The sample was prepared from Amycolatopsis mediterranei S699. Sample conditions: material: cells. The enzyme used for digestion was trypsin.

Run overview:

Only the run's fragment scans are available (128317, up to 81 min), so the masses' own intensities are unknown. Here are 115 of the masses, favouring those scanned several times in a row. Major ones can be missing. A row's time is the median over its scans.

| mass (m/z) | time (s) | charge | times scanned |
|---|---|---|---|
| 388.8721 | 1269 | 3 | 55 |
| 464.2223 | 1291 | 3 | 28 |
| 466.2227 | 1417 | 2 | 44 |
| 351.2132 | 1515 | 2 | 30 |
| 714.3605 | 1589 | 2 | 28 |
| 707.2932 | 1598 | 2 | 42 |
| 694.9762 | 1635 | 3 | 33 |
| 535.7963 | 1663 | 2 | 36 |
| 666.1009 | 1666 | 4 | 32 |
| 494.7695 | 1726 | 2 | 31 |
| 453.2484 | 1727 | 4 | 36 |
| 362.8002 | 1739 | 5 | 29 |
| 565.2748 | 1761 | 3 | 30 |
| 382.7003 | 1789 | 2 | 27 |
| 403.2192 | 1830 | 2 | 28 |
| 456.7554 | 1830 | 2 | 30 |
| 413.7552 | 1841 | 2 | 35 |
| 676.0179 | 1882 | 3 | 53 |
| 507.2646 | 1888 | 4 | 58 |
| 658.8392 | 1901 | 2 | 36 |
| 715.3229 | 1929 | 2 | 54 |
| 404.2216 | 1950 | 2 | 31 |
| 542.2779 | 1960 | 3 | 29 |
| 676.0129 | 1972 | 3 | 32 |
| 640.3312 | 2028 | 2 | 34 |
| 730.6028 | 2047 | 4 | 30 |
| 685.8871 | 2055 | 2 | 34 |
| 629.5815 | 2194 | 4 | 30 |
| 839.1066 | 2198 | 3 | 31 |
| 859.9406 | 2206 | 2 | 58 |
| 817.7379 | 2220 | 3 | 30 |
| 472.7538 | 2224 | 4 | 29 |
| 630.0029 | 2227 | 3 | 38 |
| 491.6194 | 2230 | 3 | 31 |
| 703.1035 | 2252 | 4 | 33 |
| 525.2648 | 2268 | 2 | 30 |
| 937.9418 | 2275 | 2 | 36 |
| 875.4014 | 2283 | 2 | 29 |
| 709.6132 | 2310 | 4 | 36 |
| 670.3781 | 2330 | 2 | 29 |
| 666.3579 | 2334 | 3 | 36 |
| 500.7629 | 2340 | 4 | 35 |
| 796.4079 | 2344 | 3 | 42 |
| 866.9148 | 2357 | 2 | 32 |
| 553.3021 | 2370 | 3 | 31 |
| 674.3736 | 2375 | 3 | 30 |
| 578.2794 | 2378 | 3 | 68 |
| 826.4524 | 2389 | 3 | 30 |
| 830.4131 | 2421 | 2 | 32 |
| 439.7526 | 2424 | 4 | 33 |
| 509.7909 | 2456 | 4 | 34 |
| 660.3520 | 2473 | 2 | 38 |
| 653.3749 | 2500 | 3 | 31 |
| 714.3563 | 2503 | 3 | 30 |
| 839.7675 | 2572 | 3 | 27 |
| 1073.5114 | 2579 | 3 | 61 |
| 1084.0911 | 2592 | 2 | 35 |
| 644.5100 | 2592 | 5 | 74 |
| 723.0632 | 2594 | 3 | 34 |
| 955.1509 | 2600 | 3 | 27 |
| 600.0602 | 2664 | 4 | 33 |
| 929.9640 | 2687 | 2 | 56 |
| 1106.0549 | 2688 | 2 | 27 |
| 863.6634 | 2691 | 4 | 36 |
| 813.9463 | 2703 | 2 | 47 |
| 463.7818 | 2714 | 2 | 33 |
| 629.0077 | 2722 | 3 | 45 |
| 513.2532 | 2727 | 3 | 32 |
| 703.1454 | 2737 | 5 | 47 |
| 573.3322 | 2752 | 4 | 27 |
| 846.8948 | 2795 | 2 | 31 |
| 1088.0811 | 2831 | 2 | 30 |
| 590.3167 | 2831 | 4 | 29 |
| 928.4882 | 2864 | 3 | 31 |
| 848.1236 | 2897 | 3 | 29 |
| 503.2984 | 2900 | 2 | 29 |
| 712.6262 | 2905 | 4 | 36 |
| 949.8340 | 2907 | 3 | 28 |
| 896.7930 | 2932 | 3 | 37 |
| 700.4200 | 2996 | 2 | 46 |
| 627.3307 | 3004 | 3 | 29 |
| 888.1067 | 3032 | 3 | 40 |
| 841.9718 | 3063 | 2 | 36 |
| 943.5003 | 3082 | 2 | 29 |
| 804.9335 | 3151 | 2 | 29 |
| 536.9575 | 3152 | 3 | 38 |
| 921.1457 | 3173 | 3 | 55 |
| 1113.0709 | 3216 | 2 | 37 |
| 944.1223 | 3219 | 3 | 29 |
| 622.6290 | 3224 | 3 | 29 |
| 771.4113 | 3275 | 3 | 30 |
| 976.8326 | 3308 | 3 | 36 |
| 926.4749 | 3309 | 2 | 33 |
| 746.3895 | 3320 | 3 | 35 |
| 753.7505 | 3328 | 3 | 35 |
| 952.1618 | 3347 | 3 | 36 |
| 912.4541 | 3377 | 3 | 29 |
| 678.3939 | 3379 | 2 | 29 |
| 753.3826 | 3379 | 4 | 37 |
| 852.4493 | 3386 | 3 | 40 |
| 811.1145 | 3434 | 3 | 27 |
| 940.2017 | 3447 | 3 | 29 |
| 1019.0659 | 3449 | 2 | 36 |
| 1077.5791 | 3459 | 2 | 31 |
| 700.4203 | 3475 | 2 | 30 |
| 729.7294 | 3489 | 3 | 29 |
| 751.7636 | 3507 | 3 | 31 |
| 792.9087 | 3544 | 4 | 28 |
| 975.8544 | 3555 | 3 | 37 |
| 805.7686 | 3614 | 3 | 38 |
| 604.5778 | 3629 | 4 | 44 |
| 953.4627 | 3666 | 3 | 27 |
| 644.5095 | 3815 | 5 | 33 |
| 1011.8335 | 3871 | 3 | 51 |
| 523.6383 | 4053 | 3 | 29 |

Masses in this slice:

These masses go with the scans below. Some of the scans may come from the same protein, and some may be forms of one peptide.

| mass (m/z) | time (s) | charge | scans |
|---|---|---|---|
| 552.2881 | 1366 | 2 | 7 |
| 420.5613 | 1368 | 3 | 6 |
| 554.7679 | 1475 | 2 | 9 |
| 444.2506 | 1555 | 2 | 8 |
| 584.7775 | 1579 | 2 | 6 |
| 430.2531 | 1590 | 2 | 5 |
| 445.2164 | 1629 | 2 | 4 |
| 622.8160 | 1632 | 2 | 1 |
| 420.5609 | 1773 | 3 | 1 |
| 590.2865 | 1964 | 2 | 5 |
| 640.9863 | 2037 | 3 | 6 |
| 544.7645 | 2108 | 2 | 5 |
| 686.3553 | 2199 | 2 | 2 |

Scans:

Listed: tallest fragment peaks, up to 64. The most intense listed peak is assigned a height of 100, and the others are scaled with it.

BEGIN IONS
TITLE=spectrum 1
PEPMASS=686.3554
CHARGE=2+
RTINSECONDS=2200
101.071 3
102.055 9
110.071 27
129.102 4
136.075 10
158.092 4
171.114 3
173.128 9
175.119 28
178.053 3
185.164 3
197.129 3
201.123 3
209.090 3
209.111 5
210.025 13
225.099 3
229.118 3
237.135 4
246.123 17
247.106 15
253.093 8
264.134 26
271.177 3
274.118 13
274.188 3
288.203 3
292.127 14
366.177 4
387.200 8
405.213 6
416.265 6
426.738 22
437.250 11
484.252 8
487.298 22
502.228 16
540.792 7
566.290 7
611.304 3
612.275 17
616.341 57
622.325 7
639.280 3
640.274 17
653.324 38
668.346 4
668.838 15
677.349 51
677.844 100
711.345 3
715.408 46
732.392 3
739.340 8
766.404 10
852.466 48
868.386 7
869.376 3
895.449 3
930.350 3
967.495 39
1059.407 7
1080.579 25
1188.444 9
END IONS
Peak annotations: 101.071 (a1); 102.055 (immonium E); 110.071 (immonium H); 136.075 (immonium Y); 158.092 (y1-17); 175.119 (y1); 201.123 (int(LD-28)); 225.099 (int(DH-28)); 229.118 (int(LD)); 237.135 (int(HV)); 253.093 (int(DH)); 264.134 (a2); 271.177 (y2-17); 274.118 (b2-18); 288.203 (y2); 292.127 (b2); 366.177 (int(LDH)); 387.200 (b3-18); 405.213 (b3); 416.265 (y3); 426.738 (y7(2+)); 484.252 (y8(2+)); 487.298 (y4); 502.228 (b4-18); 540.792 (y9(2+)); 616.341 (y5); 622.325 (y10(2+)); 640.274 (b5-17); 677.349 (p-18(2+)); 677.844 (p-17(2+)); 715.408 (y6); 739.340 (b6-17); 852.466 (y7); 868.386 (b7-17); 967.495 (y8); 1080.579 (y9)
Candidate: QYLDHVEAQLR
Match confidence: 99%
Alternatives: n/a

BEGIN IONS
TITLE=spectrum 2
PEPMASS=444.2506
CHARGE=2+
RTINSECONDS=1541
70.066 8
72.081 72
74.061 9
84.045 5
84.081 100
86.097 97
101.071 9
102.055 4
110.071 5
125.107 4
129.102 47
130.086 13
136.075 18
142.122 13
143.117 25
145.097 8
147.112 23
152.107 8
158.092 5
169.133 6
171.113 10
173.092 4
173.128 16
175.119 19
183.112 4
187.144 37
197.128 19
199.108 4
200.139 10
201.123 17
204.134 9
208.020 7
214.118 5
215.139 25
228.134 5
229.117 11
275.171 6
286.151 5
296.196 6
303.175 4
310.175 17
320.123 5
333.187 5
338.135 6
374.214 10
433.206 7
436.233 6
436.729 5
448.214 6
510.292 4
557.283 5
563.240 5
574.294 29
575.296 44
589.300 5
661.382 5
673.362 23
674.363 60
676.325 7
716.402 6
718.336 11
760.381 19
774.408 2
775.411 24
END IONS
Peak annotations: 72.081 (immonium V); 74.061 (immonium T); 84.045 (immonium E-18); 86.097 (immonium L/I); 101.071 (immonium Q); 102.055 (immonium E); 158.092 (y1-17); 175.119 (y1); 187.144 (a2); 197.128 (b2-18); 215.139 (b2); 286.151 (y2-17); 296.196 (b3-18); 303.175 (y2); 374.214 (y3); 574.294 (y5); 673.362 (y6); 774.408 (y7)
Candidate: LTVEAAQR
Match confidence: 90%
Alternatives: n/a

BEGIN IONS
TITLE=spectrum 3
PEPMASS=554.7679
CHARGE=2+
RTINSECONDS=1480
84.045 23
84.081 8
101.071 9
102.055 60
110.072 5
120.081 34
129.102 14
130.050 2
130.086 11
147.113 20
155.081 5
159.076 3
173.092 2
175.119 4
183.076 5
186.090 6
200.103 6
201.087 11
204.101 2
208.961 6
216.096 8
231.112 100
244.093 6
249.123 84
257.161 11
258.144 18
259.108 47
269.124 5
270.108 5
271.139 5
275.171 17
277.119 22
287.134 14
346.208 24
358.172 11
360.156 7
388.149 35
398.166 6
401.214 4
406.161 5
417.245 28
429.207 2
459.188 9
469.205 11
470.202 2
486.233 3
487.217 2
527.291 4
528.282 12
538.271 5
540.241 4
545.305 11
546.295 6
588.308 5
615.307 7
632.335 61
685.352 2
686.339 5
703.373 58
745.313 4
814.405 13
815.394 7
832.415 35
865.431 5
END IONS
Peak annotations: 84.045 (immonium E-18); 84.081 (immonium K-17); 101.071 (immonium Q); 102.055 (a1); 120.081 (immonium F); 129.102 (y1-18); 130.086 (y1-17); 147.113 (y1); 159.076 (int(AS)); 173.092 (int(EA-28)); 183.076 (int(EA-18)); 200.103 (int(QA)); 201.087 (int(EA)); 216.096 (int(SQ)); 249.123 (a2); 257.161 (y2-18); 258.144 (y2-17); 259.108 (b2-18); 269.124 (int(ASQ-18)); 271.139 (int(QAA)); 275.171 (y2); 277.119 (b2); 287.134 (int(ASQ)); 346.208 (y3); 358.172 (int(ASQA)); 388.149 (b3-18); 406.161 (b3); 417.245 (y4); 459.188 (b4-18); 528.282 (y5-17); 545.305 (y5); 615.307 (y6-17); 632.335 (y6); 686.339 (y7-17); 703.373 (y7); 745.313 (b7-18); 814.405 (y8-18); 815.394 (y8-17); 832.415 (y8)
Candidate: EFEASQAAQK
Match confidence: 99%
Alternatives: n/a

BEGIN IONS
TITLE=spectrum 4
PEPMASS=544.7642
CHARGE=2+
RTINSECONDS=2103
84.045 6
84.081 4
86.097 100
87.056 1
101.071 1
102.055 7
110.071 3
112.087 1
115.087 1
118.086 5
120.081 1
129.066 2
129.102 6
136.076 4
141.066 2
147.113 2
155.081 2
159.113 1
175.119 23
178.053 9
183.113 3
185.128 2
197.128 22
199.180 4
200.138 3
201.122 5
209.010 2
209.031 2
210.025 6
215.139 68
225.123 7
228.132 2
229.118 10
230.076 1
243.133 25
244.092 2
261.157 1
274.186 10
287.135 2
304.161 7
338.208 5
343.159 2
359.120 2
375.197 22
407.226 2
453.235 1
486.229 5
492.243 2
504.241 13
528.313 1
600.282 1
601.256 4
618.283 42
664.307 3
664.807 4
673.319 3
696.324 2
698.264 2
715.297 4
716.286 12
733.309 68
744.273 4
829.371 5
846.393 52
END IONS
Peak annotations: 84.045 (immonium E-18); 86.097 (immonium L/I); 87.056 (immonium N); 102.055 (a1); 112.087 (immonium R-17); 175.119 (y1); 201.122 (int(LD-28)); 215.139 (a2); 225.123 (b2-18); 229.118 (int(LD)); 230.076 (int(DN)); 243.133 (b2); 244.092 (int(NE)); 287.135 (y2-17); 304.161 (y2); 338.208 (b3-18); 343.159 (int(LDN)); 359.120 (int(DNE)); 375.197 (y3); 453.235 (b4-18); 486.229 (y4-18); 504.241 (y4); 601.256 (y5-17); 618.283 (y5); 696.324 (b6-18); 715.297 (y6-18); 716.286 (y6-17); 733.309 (y6); 829.371 (y7-17); 846.393 (y7)
Candidate: ELLDNEAER
Match confidence: 99%
Alternatives: n/a

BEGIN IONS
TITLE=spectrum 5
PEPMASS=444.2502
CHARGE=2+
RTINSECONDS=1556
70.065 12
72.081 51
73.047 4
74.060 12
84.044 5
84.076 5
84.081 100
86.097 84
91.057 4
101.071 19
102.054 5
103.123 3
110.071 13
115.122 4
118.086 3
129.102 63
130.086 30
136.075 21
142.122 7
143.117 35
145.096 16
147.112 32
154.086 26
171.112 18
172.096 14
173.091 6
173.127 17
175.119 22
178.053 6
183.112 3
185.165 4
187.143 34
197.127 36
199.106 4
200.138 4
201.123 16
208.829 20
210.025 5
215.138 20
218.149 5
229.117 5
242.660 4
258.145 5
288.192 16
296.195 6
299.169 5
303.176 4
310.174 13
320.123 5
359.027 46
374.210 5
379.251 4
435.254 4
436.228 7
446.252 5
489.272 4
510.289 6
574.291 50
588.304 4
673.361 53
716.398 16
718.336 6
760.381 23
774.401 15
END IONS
Same precursor as scan 2 and at about the same time. The peaks in common include scan 2's b2, y1, y2, y3, y5, y6 and y7.
Peak annotations: 72.081 (immonium V); 74.060 (immonium T); 84.044 (immonium E-18); 86.097 (immonium L/I); 101.071 (immonium Q); 102.054 (immonium E); 175.119 (y1); 187.143 (a2); 197.127 (b2-18); 215.138 (b2); 296.195 (b3-18); 303.176 (y2); 374.210 (y3); 574.291 (y5); 673.361 (y6); 774.401 (y7)
Candidate: LTVEAAQR
Match confidence: 90%
Alternatives: n/a

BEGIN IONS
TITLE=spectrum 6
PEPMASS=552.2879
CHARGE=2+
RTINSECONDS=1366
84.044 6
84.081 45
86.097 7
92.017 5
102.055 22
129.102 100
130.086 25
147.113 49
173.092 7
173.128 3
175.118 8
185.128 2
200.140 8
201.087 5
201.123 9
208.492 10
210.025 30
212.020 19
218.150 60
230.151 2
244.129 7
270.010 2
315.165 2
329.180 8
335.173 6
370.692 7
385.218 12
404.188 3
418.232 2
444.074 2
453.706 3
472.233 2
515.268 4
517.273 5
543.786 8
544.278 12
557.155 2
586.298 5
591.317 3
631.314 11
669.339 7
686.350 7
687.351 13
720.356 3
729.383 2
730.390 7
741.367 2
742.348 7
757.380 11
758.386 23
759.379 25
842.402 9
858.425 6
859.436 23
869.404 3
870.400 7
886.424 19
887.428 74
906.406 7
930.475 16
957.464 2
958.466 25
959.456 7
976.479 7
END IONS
Peak annotations: 84.044 (immonium E-18); 84.081 (immonium K-17); 86.097 (immonium L/I); 102.055 (immonium E); 129.102 (y1-18); 130.086 (y1-17); 147.113 (y1); 200.140 (y2-18); 201.123 (y2-17); 218.150 (y2); 244.129 (int(ATA)); 329.180 (y3-18); 385.218 (b3); 418.232 (y4); 686.350 (b6); 729.383 (a7); 757.380 (b7); 858.425 (a8); 869.404 (b8-17); 886.424 (b8); 957.464 (b9)
Candidate: RLDEATAEAK
Match confidence: 99%
Alternatives: n/a

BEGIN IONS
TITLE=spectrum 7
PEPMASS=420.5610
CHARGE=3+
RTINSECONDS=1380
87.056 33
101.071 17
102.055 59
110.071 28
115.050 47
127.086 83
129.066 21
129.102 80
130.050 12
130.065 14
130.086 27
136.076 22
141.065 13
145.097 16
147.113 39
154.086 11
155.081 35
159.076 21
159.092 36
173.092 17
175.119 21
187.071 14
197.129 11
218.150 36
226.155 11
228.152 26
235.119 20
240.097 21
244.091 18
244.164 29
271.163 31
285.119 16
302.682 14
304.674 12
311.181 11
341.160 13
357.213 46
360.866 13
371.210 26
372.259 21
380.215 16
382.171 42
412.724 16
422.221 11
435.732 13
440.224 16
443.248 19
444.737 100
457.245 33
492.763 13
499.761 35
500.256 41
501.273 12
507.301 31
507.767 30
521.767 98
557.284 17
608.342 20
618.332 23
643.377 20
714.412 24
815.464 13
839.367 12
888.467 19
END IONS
Peak annotations: 102.055 (immonium E); 129.102 (y1-18); 130.086 (y1-17); 147.113 (y1); 218.150 (y2); 271.163 (b4(2+)); 412.724 (b7-18(2+)); 457.245 (b8(2+)); 501.273 (y5-18); 521.767 (b9(2+)); 557.284 (b10(2+))
Candidate: RRLDEATAEAK
Match confidence: 99%
Alternatives: n/a

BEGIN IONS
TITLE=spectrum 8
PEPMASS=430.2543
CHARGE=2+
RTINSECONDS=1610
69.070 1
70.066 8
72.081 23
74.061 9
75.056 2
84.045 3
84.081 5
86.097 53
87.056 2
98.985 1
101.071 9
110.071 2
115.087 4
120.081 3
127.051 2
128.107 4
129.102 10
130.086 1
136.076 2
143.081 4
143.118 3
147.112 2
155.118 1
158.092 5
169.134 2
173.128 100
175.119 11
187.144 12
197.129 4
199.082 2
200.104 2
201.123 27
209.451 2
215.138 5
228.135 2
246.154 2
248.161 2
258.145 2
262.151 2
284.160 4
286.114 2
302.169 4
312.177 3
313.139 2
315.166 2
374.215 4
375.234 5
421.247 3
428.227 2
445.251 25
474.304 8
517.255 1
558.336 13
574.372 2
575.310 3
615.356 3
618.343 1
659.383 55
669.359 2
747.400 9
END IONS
Peak annotations: 72.081 (immonium V); 74.061 (a1); 84.045 (immonium Q-17); 86.097 (immonium L/I); 101.071 (immonium Q); 158.092 (y1-17); 173.128 (a2); 175.119 (y1); 187.144 (int(TL-28)); 197.129 (int(TL-18)); 200.104 (int(AQ)); 201.123 (b2); 215.138 (int(TL)); 246.154 (y2); 284.160 (b3-18); 302.169 (b3); 374.215 (y3); 421.247 (p-18(2+)); 428.227 (y4-17); 445.251 (y4); 558.336 (y5); 659.383 (y6)
Candidate: TVTLAQAR
Match confidence: 99%
Alternatives: n/a
Further peaks fit a co-eluting peptide: ISGEVTVR/2 at m/z 430.74, with 258.145 (b3); 375.234 (y3); 474.304 (y4); 747.400 (y7)

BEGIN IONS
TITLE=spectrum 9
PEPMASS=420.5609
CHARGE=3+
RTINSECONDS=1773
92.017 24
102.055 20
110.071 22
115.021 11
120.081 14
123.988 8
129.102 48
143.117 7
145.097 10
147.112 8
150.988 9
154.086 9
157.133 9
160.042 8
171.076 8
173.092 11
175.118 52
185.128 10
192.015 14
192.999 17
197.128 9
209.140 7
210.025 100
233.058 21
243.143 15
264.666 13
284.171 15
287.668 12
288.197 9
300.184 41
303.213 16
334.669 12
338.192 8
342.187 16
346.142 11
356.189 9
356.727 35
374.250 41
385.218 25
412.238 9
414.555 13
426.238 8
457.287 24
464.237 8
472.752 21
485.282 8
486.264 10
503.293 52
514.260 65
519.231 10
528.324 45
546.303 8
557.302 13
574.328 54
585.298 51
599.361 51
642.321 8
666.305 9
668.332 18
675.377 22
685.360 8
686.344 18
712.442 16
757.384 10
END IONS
Against scan 6, this peptide measures about 156.10 Da heavier. The peaks in common include that scan's b3, b6 and b7. Moved by the same mass: that scan's y1 to 303.213 (y2 here), y2 to 374.250 (y3 here), y4 to 574.328 (y5 here).
Peak annotations: 102.055 (immonium E); 175.118 (y1); 243.143 (y4-18(2+)); 287.668 (y5(2+)); 303.213 (y2); 334.669 (b6-18(2+)); 338.192 (y6(2+)); 374.250 (y3); 385.218 (b3); 414.555 (p-18(3+)); 485.282 (y4-18); 486.264 (y4-17); 503.293 (y4); 514.260 (b4); 557.302 (y5-17); 574.328 (y5); 585.298 (b5); 668.332 (b6-18); 675.377 (y6); 686.344 (b6); 757.384 (b7)
Candidate: RLDEATAEAKR
Match confidence: 99%
Alternatives: n/a

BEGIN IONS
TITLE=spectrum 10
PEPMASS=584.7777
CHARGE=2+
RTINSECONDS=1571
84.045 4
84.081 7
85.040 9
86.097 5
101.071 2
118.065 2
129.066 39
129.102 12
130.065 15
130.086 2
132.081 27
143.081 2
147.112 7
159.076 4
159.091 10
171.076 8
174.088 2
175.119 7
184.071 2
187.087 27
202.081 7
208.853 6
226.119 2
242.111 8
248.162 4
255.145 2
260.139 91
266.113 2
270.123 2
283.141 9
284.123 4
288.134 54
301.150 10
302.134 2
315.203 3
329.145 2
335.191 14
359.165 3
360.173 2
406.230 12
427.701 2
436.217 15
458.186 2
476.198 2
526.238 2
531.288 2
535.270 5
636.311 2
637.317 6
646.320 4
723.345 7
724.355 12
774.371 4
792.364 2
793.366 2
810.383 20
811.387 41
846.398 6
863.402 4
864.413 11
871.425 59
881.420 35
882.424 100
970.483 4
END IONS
Peak annotations: 84.045 (immonium E-18); 84.081 (immonium K-17); 129.102 (y1-18); 130.086 (y1-17); 147.112 (y1); 159.091 (immonium W); 248.162 (y2); 260.139 (a2); 270.123 (b2-18); 284.123 (int(TEA-18)); 288.134 (b2); 302.134 (int(TEA)); 335.191 (y3); 359.165 (b3); 406.230 (y4); 535.270 (y5); 636.311 (y6); 723.345 (y7); 792.364 (y8-18); 793.366 (y8-17); 810.383 (y8); 863.402 (y9-18); 881.420 (y9)
Candidate: TWASSTEASTK
Match confidence: 99%
Alternatives: n/a

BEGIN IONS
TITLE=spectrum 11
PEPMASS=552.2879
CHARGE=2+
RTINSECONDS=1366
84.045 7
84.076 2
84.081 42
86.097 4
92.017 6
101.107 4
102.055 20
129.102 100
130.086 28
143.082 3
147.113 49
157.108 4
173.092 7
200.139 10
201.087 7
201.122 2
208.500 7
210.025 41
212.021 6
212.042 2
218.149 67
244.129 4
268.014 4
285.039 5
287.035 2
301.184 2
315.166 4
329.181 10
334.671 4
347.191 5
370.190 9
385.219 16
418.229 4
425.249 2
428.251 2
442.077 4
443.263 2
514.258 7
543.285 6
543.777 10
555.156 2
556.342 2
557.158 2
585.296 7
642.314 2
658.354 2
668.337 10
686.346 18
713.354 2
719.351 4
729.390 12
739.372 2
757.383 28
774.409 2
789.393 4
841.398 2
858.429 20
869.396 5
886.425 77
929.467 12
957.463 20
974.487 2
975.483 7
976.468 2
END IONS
Same precursor as scan 6 and at about the same time. The peaks in common include scan 6's b3, b6, b7, b8, b9, y1, y2 and y4.
Peak annotations: 84.045 (immonium E-18); 84.081 (immonium K-17); 86.097 (immonium L/I); 101.107 (immonium K); 102.055 (immonium E); 129.102 (y1-18); 130.086 (y1-17); 147.113 (y1); 173.092 (int(AT)); 200.139 (y2-18); 201.087 (int(EA)); 201.122 (y2-17); 218.149 (y2); 244.129 (int(ATA)); 329.181 (y3-18); 334.671 (b6-18(2+)); 347.191 (y3); 370.190 (b7-18(2+)); 385.219 (b3); 418.229 (y4); 514.258 (b4); 543.285 (p-18(2+)); 543.777 (p-17(2+)); 585.296 (b5); 658.354 (a6); 668.337 (b6-18); 686.346 (b6); 719.351 (y7); 729.390 (a7); 739.372 (b7-18); 757.383 (b7); 858.429 (a8); 869.396 (b8-17); 886.425 (b8); 929.467 (a9); 957.463 (b9)
Candidate: RLDEATAEAK
Match confidence: 99%
Alternatives: n/a

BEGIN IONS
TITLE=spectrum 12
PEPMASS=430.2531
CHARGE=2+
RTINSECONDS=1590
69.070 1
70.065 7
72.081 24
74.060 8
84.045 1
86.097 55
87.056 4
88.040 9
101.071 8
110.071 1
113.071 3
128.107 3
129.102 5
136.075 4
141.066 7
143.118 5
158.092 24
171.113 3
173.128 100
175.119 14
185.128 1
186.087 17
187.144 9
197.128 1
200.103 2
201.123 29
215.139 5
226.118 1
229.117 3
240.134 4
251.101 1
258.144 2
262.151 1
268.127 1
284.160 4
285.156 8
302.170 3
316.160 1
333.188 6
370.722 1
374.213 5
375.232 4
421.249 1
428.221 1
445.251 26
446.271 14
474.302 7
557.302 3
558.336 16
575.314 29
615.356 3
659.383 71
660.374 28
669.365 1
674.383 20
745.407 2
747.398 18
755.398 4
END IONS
Same precursor as scan 8 and at about the same time. Shared peaks include that scan's b2, b3, y1, y3, y4, y5 and y6.
Peak annotations: 72.081 (immonium V); 74.060 (a1); 84.045 (immonium Q-17); 86.097 (immonium L/I); 101.071 (immonium Q); 158.092 (y1-17); 173.128 (a2); 175.119 (y1); 185.128 (int(LA)); 187.144 (int(TL-28)); 197.128 (int(TL-18)); 200.103 (int(AQ)); 201.123 (b2); 215.139 (int(TL)); 284.160 (b3-18); 302.170 (b3); 370.722 (y7-18(2+)); 374.213 (y3); 421.249 (p-18(2+)); 428.221 (y4-17); 445.251 (y4); 558.336 (y5); 659.383 (y6)
Candidate: TVTLAQAR
Match confidence: 99%
Alternatives: n/a
Further peaks fit a co-eluting peptide: NAVELASR/2 at m/z 430.23, with 186.087 (b2); 262.151 (y2); 285.156 (b3); 333.188 (y3); 446.271 (y4); 575.314 (y5); 674.383 (y6)

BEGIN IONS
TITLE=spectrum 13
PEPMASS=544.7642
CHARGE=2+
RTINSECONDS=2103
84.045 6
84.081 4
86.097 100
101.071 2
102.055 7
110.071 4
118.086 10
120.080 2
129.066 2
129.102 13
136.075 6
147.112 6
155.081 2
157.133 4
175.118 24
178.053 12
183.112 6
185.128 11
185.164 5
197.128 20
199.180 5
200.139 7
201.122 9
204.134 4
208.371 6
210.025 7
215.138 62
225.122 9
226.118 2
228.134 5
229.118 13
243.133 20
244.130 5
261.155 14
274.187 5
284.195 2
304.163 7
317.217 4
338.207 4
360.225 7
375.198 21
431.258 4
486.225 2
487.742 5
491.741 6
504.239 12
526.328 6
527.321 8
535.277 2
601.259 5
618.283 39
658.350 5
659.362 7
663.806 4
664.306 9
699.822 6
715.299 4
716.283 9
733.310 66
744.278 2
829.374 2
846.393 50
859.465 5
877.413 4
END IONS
Same precursor as scan 4 and at about the same time. Recurring here: scan 4's b2, y1, y2, y3, y4, y5, y6 and y7.
Peak annotations: 84.045 (immonium E-18); 86.097 (immonium L/I); 102.055 (a1); 175.118 (y1); 201.122 (int(LD-28)); 215.138 (a2); 225.122 (b2-18); 229.118 (int(LD)); 243.133 (b2); 304.163 (y2); 338.207 (b3-18); 375.198 (y3); 486.225 (y4-18); 504.239 (y4); 601.259 (y5-17); 618.283 (y5); 715.299 (y6-18); 716.283 (y6-17); 733.310 (y6); 829.374 (y7-17); 846.393 (y7)
Candidate: ELLDNEAER
Match confidence: 99%
Alternatives: n/a

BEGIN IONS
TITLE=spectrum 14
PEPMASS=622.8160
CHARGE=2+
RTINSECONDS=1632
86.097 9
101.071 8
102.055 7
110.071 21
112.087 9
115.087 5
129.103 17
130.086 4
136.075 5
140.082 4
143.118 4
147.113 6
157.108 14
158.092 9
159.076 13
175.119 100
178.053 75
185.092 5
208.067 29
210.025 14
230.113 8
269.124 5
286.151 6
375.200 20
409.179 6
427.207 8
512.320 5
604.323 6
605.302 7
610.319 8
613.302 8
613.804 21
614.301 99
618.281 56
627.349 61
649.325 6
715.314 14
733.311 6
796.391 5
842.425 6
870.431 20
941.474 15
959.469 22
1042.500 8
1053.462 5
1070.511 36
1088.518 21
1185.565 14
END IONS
Compared with scan 4, this peptide measures about 156.10 Da heavier. Shared peaks include that scan's y1, y3, y5 and y6.
Peak annotations: 86.097 (immonium L/I); 102.055 (immonium E); 112.087 (immonium R-17); 157.108 (y1-18); 158.092 (y1-17); 175.119 (y1); 269.124 (b2-17); 286.151 (b2); 375.200 (y3); 427.207 (b7-17(2+)); 512.320 (b4); 610.319 (b5-17); 613.804 (p-18(2+)); 614.301 (p-17(2+)); 618.281 (y5); 627.349 (b5); 715.314 (y6-18); 733.311 (y6); 870.431 (b7); 941.474 (b8); 959.469 (y8); 1070.511 (b9); 1088.518 (y9)
Candidate: RELLDNEAER
Match confidence: 99%
Alternatives: n/a

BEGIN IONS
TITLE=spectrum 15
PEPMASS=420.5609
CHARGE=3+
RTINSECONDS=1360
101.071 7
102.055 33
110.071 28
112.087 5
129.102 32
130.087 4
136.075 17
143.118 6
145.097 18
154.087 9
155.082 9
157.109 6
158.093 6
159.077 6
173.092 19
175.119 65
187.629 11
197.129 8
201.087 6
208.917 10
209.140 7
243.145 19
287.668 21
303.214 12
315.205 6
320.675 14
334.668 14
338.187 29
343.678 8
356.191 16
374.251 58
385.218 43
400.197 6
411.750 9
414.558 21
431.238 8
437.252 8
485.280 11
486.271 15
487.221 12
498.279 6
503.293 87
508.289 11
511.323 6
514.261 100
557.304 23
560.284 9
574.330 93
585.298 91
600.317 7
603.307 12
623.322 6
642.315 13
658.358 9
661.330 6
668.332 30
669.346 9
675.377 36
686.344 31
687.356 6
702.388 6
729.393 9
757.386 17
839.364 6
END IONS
Same precursor as scan 9, but 7 min earlier. Shared peaks include that scan's b7, y1, y2, y3, y4, y5, y5(2+) and y6.
Peak annotations: 102.055 (immonium E); 112.087 (immonium R-17); 145.097 (int(AT-28)); 155.082 (int(AT-18)); 157.109 (y1-18); 158.093 (y1-17); 173.092 (int(AT)); 175.119 (y1); 187.629 (y3(2+)); 201.087 (int(EA)); 243.145 (y4-18(2+)); 287.668 (y5(2+)); 303.214 (y2); 334.668 (b6-18(2+)); 343.678 (b6(2+)); 374.251 (y3); 385.218 (b3); 414.558 (p-18(3+)); 485.280 (y4-18); 486.271 (y4-17); 503.293 (y4); 514.261 (b4); 557.304 (y5-17); 574.330 (y5); 585.298 (b5); 668.332 (b6-18); 675.377 (y6); 686.344 (b6); 729.393 (y7-17); 757.386 (b7)
Candidate: RLDEATAEAKR
Match confidence: 99%
Alternatives: n/a

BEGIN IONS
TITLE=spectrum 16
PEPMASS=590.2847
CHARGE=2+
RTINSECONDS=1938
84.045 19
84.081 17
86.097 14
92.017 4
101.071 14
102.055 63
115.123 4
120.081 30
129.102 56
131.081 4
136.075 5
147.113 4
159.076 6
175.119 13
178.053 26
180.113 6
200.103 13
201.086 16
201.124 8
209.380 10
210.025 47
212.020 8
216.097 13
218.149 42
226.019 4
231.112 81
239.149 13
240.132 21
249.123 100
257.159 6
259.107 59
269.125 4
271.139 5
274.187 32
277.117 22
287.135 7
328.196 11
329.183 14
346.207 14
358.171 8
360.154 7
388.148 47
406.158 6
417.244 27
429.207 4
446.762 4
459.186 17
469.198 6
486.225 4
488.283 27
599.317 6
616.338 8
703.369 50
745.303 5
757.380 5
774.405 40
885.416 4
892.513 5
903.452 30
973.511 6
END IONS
Compared with scan 3, the neutral mass is about 71.03 Da heavier. The peaks in common include that scan's b2 and b3. Shifted by that mass: that scan's y1 to 218.149 (y2 here), y2 to 346.207 (y3 here), y3 to 417.244 (y4 here), y4 to 488.283 (y5 here), y5 to 616.338 (y6 here).
Peak annotations: 84.045 (immonium E-18); 84.081 (immonium K-17); 101.071 (immonium Q); 102.055 (a1); 120.081 (immonium F); 131.081 (int(AS-28)); 159.076 (int(AS)); 200.103 (int(QA)); 201.086 (int(EA)); 201.124 (y2-17); 216.097 (int(SQ)); 218.149 (y2); 249.123 (a2); 257.159 (int(QK)); 259.107 (b2-18); 269.125 (int(ASQ-18)); 271.139 (int(QAA)); 277.117 (b2); 287.135 (int(ASQ)); 328.196 (y3-18); 329.183 (y3-17); 346.207 (y3); 358.171 (int(ASQA)); 388.148 (b3-18); 406.158 (b3); 417.244 (y4); 459.186 (b4-18); 488.283 (y5); 599.317 (y6-17); 616.338 (y6); 703.369 (y7); 757.380 (y8-17); 774.405 (y8); 903.452 (y9)
Candidate: EFEASQAAQKA
Match confidence: 99%
Alternatives: n/a

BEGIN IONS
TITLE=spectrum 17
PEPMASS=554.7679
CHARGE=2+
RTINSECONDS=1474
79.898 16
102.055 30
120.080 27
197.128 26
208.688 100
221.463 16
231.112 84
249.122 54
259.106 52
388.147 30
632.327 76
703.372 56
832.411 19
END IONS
Same precursor as scan 3 and at about the same time. Shared peaks include scan 3's y6, y7 and y8.
Peak annotations: 102.055 (a1); 120.080 (immonium F); 249.122 (a2); 259.106 (b2-18); 388.147 (b3-18); 632.327 (y6); 703.372 (y7); 832.411 (y8)
Candidate: EFEASQAAQK
Match confidence: 90%
Alternatives: n/a

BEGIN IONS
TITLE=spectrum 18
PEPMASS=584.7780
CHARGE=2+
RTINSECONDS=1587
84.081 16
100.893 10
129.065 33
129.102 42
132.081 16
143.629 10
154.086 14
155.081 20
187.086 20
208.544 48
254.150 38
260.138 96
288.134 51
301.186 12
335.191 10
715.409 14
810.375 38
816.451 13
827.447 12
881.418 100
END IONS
The same precursor as scan 10 and at about the same time. Recurring here: that scan's b2, y3, y8 and y9.
Peak annotations: 84.081 (immonium K-17); 129.102 (y1-18); 260.138 (a2); 288.134 (b2); 335.191 (y3); 810.375 (y8); 881.418 (y9)
Candidate: TWASSTEASTK
Match confidence: 90%
Alternatives: n/a

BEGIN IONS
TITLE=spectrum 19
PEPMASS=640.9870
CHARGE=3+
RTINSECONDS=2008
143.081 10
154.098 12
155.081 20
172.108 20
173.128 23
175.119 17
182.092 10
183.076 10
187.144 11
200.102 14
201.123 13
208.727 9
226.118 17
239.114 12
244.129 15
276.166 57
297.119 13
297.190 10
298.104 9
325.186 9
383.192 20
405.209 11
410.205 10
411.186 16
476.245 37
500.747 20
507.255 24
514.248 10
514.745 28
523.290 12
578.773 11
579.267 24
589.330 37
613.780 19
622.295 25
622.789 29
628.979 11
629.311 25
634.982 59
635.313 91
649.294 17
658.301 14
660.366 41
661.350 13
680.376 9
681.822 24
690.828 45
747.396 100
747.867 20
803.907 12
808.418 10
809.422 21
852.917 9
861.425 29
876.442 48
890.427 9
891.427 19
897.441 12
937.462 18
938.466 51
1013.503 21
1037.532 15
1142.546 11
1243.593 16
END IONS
Peak annotations: 172.108 (a2); 175.119 (y1); 182.092 (b2-18); 183.076 (b2-17); 200.102 (b2); 239.114 (int(HT)); 276.166 (y2); 297.119 (b3-18); 298.104 (b3-17); 405.209 (y3); 410.205 (b4-18); 411.186 (b4-17); 476.245 (y4); 507.255 (y9(2+)); 514.248 (b9-18(2+)); 514.745 (b9-17(2+)); 523.290 (b5-18); 578.773 (b10-18(2+)); 579.267 (b10-17(2+)); 589.330 (y5); 613.780 (y11-17(2+)); 622.295 (y11(2+)); 634.982 (p-18(3+)); 635.313 (p-17(3+)); 658.301 (b12-17(2+)); 660.366 (y6); 681.822 (y12-18(2+)); 690.828 (y12(2+)); 747.396 (y7); 803.907 (y14(2+)); 852.917 (y15-17(2+)); 861.425 (y15(2+)); 876.442 (y8); 890.427 (b8-18); 891.427 (b8-17); 1013.503 (y9); 1142.546 (y10); 1243.593 (y11)
Candidate: QADLLHTEHESALAETR
Match confidence: 99%
Alternatives: n/a

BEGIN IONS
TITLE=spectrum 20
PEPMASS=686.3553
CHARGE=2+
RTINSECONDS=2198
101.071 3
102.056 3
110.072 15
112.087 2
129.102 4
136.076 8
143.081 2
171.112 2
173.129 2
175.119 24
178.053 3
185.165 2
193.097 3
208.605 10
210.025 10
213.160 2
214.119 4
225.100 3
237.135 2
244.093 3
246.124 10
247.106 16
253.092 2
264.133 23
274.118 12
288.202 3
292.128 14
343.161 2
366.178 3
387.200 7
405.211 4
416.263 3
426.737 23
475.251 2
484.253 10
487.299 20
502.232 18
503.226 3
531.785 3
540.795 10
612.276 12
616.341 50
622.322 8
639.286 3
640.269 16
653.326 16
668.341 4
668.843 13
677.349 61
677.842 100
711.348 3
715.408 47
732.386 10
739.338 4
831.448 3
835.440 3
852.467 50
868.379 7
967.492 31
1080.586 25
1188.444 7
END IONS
The same precursor as scan 1 and at about the same time. Recurring here: that scan's y6, y7, y7(2+), y8, y8(2+), y9, y9(2+) and y10(2+).
Peak annotations: 101.071 (a1); 102.056 (immonium E); 110.072 (immonium H); 112.087 (immonium R-17); 136.076 (immonium Y); 175.119 (y1); 225.100 (int(DH-28)); 237.135 (int(HV)); 253.092 (int(DH)); 264.133 (a2); 274.118 (b2-18); 288.202 (y2); 292.128 (b2); 366.178 (int(LDH)); 387.200 (b3-18); 405.211 (b3); 416.263 (y3); 426.737 (y7(2+)); 475.251 (y8-18(2+)); 484.253 (y8(2+)); 487.299 (y4); 502.232 (b4-18); 531.785 (y9-18(2+)); 540.795 (y9(2+)); 616.341 (y5); 622.322 (y10(2+)); 639.286 (b5-18); 640.269 (b5-17); 677.349 (p-18(2+)); 677.842 (p-17(2+)); 715.408 (y6); 739.338 (b6-17); 835.440 (y7-17); 852.467 (y7); 868.379 (b7-17); 967.492 (y8); 1080.586 (y9)
Candidate: QYLDHVEAQLR
Match confidence: 99%
Alternatives: n/a

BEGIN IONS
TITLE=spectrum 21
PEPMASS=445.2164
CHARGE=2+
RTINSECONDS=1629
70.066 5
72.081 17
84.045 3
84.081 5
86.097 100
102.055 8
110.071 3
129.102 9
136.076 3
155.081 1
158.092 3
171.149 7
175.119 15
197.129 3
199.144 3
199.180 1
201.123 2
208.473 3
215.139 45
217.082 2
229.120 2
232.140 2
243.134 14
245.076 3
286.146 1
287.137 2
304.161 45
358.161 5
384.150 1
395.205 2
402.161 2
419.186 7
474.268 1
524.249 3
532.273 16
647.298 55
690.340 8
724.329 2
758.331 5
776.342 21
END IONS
Peak annotations: 84.045 (immonium E-18); 86.097 (immonium L/I); 102.055 (immonium E); 158.092 (y1-17); 175.119 (y1); 201.123 (int(DL-28)); 215.139 (a2); 217.082 (int(ED-28)); 229.120 (int(DL)); 243.134 (b2); 245.076 (int(ED)); 287.137 (y2-17); 304.161 (y2); 358.161 (b3); 402.161 (y3-17); 419.186 (y3); 532.273 (y4); 647.298 (y5); 758.331 (y6-18); 776.342 (y6)
Candidate: LEDLDER
Match confidence: 99%
Alternatives: n/a

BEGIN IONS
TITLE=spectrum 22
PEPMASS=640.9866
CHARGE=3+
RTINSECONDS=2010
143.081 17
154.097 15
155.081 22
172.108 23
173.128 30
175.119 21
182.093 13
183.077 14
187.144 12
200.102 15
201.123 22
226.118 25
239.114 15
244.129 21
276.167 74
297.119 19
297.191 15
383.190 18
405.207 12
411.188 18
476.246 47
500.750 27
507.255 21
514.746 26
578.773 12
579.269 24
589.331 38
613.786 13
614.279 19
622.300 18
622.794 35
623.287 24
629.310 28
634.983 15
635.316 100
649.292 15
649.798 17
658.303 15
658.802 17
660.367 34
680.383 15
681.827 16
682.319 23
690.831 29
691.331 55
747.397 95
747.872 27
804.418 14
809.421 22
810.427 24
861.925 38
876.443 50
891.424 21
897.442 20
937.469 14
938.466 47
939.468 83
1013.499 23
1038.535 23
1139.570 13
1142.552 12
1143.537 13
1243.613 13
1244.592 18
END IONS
The same precursor as scan 19 and at about the same time. The peaks in common include that scan's y6, y7, y8, y9, y9(2+), y10, y11(2+) and y12(2+).
Peak annotations: 172.108 (a2); 175.119 (y1); 182.093 (b2-18); 183.077 (b2-17); 200.102 (b2); 239.114 (int(HT)); 276.167 (y2); 297.119 (b3-18); 405.207 (y3); 411.188 (b4-17); 476.246 (y4); 507.255 (y9(2+)); 514.746 (b9-17(2+)); 578.773 (b10-18(2+)); 579.269 (b10-17(2+)); 589.331 (y5); 613.786 (y11-17(2+)); 622.300 (y11(2+)); 634.983 (p-18(3+)); 635.316 (p-17(3+)); 658.303 (b12-17(2+)); 658.802 (b12-17(2+) isotope); 660.367 (y6); 681.827 (y12-18(2+)); 682.319 (y12-17(2+)); 690.831 (y12(2+)); 747.397 (y7); 876.443 (y8); 891.424 (b8-17); 1013.499 (y9); 1142.552 (y10)
Candidate: QADLLHTEHESALAETR
Match confidence: 99%
Alternatives: n/a

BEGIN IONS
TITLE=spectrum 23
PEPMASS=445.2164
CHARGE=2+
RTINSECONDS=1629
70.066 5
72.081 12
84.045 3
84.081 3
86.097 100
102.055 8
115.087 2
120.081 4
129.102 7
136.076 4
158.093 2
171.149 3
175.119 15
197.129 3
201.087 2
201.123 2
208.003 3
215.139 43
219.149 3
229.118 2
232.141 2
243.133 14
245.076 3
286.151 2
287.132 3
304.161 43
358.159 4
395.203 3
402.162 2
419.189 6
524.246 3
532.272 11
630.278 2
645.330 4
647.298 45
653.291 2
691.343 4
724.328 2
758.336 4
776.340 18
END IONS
Same precursor as scan 21 and at about the same time. The peaks in common include that scan's b2, b3, y1, y2, y3, y4, y5 and y6.
Peak annotations: 84.045 (immonium E-18); 86.097 (immonium L/I); 102.055 (immonium E); 158.093 (y1-17); 175.119 (y1); 201.123 (int(DL-28)); 215.139 (a2); 229.118 (int(DL)); 243.133 (b2); 245.076 (int(ED)); 286.151 (y2-18); 287.132 (y2-17); 304.161 (y2); 358.159 (b3); 402.162 (y3-17); 419.189 (y3); 532.272 (y4); 647.298 (y5); 758.336 (y6-18); 776.340 (y6)
Candidate: LEDLDER
Match confidence: 99%
Alternatives: n/a

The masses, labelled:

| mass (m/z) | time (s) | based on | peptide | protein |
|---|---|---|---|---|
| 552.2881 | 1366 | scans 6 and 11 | RLDEATAEAK | Cell division protein DivIVA (A0A9R0P5S6) |
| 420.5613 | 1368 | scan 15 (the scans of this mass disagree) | RLDEATAEAKR | Cell division protein DivIVA (A0A9R0P5S6) |
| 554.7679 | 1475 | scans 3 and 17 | EFEASQAAQK | Cell division protein DivIVA (A0A9R0P5S6) |
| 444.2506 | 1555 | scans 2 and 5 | LTVEAAQR | Cell division protein DivIVA (A0A9R0P5S6) |
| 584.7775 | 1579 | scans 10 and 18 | TWASSTEASTK | Cell division protein DivIVA (A0A9R0P5S6) |
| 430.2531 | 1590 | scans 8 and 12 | TVTLAQAR | Cell division protein DivIVA (A0A9R0P5S6) |
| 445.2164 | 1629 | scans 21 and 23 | LEDLDER | Cell division protein DivIVA (A0A9R0P5S6) |
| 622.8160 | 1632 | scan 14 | RELLDNEAER | Cell division protein DivIVA (A0A9R0P5S6) |
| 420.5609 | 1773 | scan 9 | RLDEATAEAKR | Cell division protein DivIVA (A0A9R0P5S6) |
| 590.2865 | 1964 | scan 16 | EFEASQAAQKA | Cell division protein DivIVA (A0A9R0P5S6) |
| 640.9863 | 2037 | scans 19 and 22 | QADLLHTEHESALAETR | Cell division protein DivIVA (A0A9R0P5S6) |
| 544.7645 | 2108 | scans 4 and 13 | ELLDNEAER | Cell division protein DivIVA (A0A9R0P5S6) |
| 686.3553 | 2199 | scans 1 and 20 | QYLDHVEAQLR | Cell division protein DivIVA (A0A9R0P5S6) |

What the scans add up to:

- Scans 1, 2, 3, 4, 5, 6, 7, 8, 9, 10, 11, 12, 13, 14, 15, 16, 17, 18, 19, 20, 21, 22 and 23: 13 peptides of Cell division protein DivIVA (RAM_41685, A0A9R0P5S6). These scans cover residues 36-46, 90-96, 100-107, 122-132, 147-163, 169-186, 194-204 and 234-245 of its 389 residues.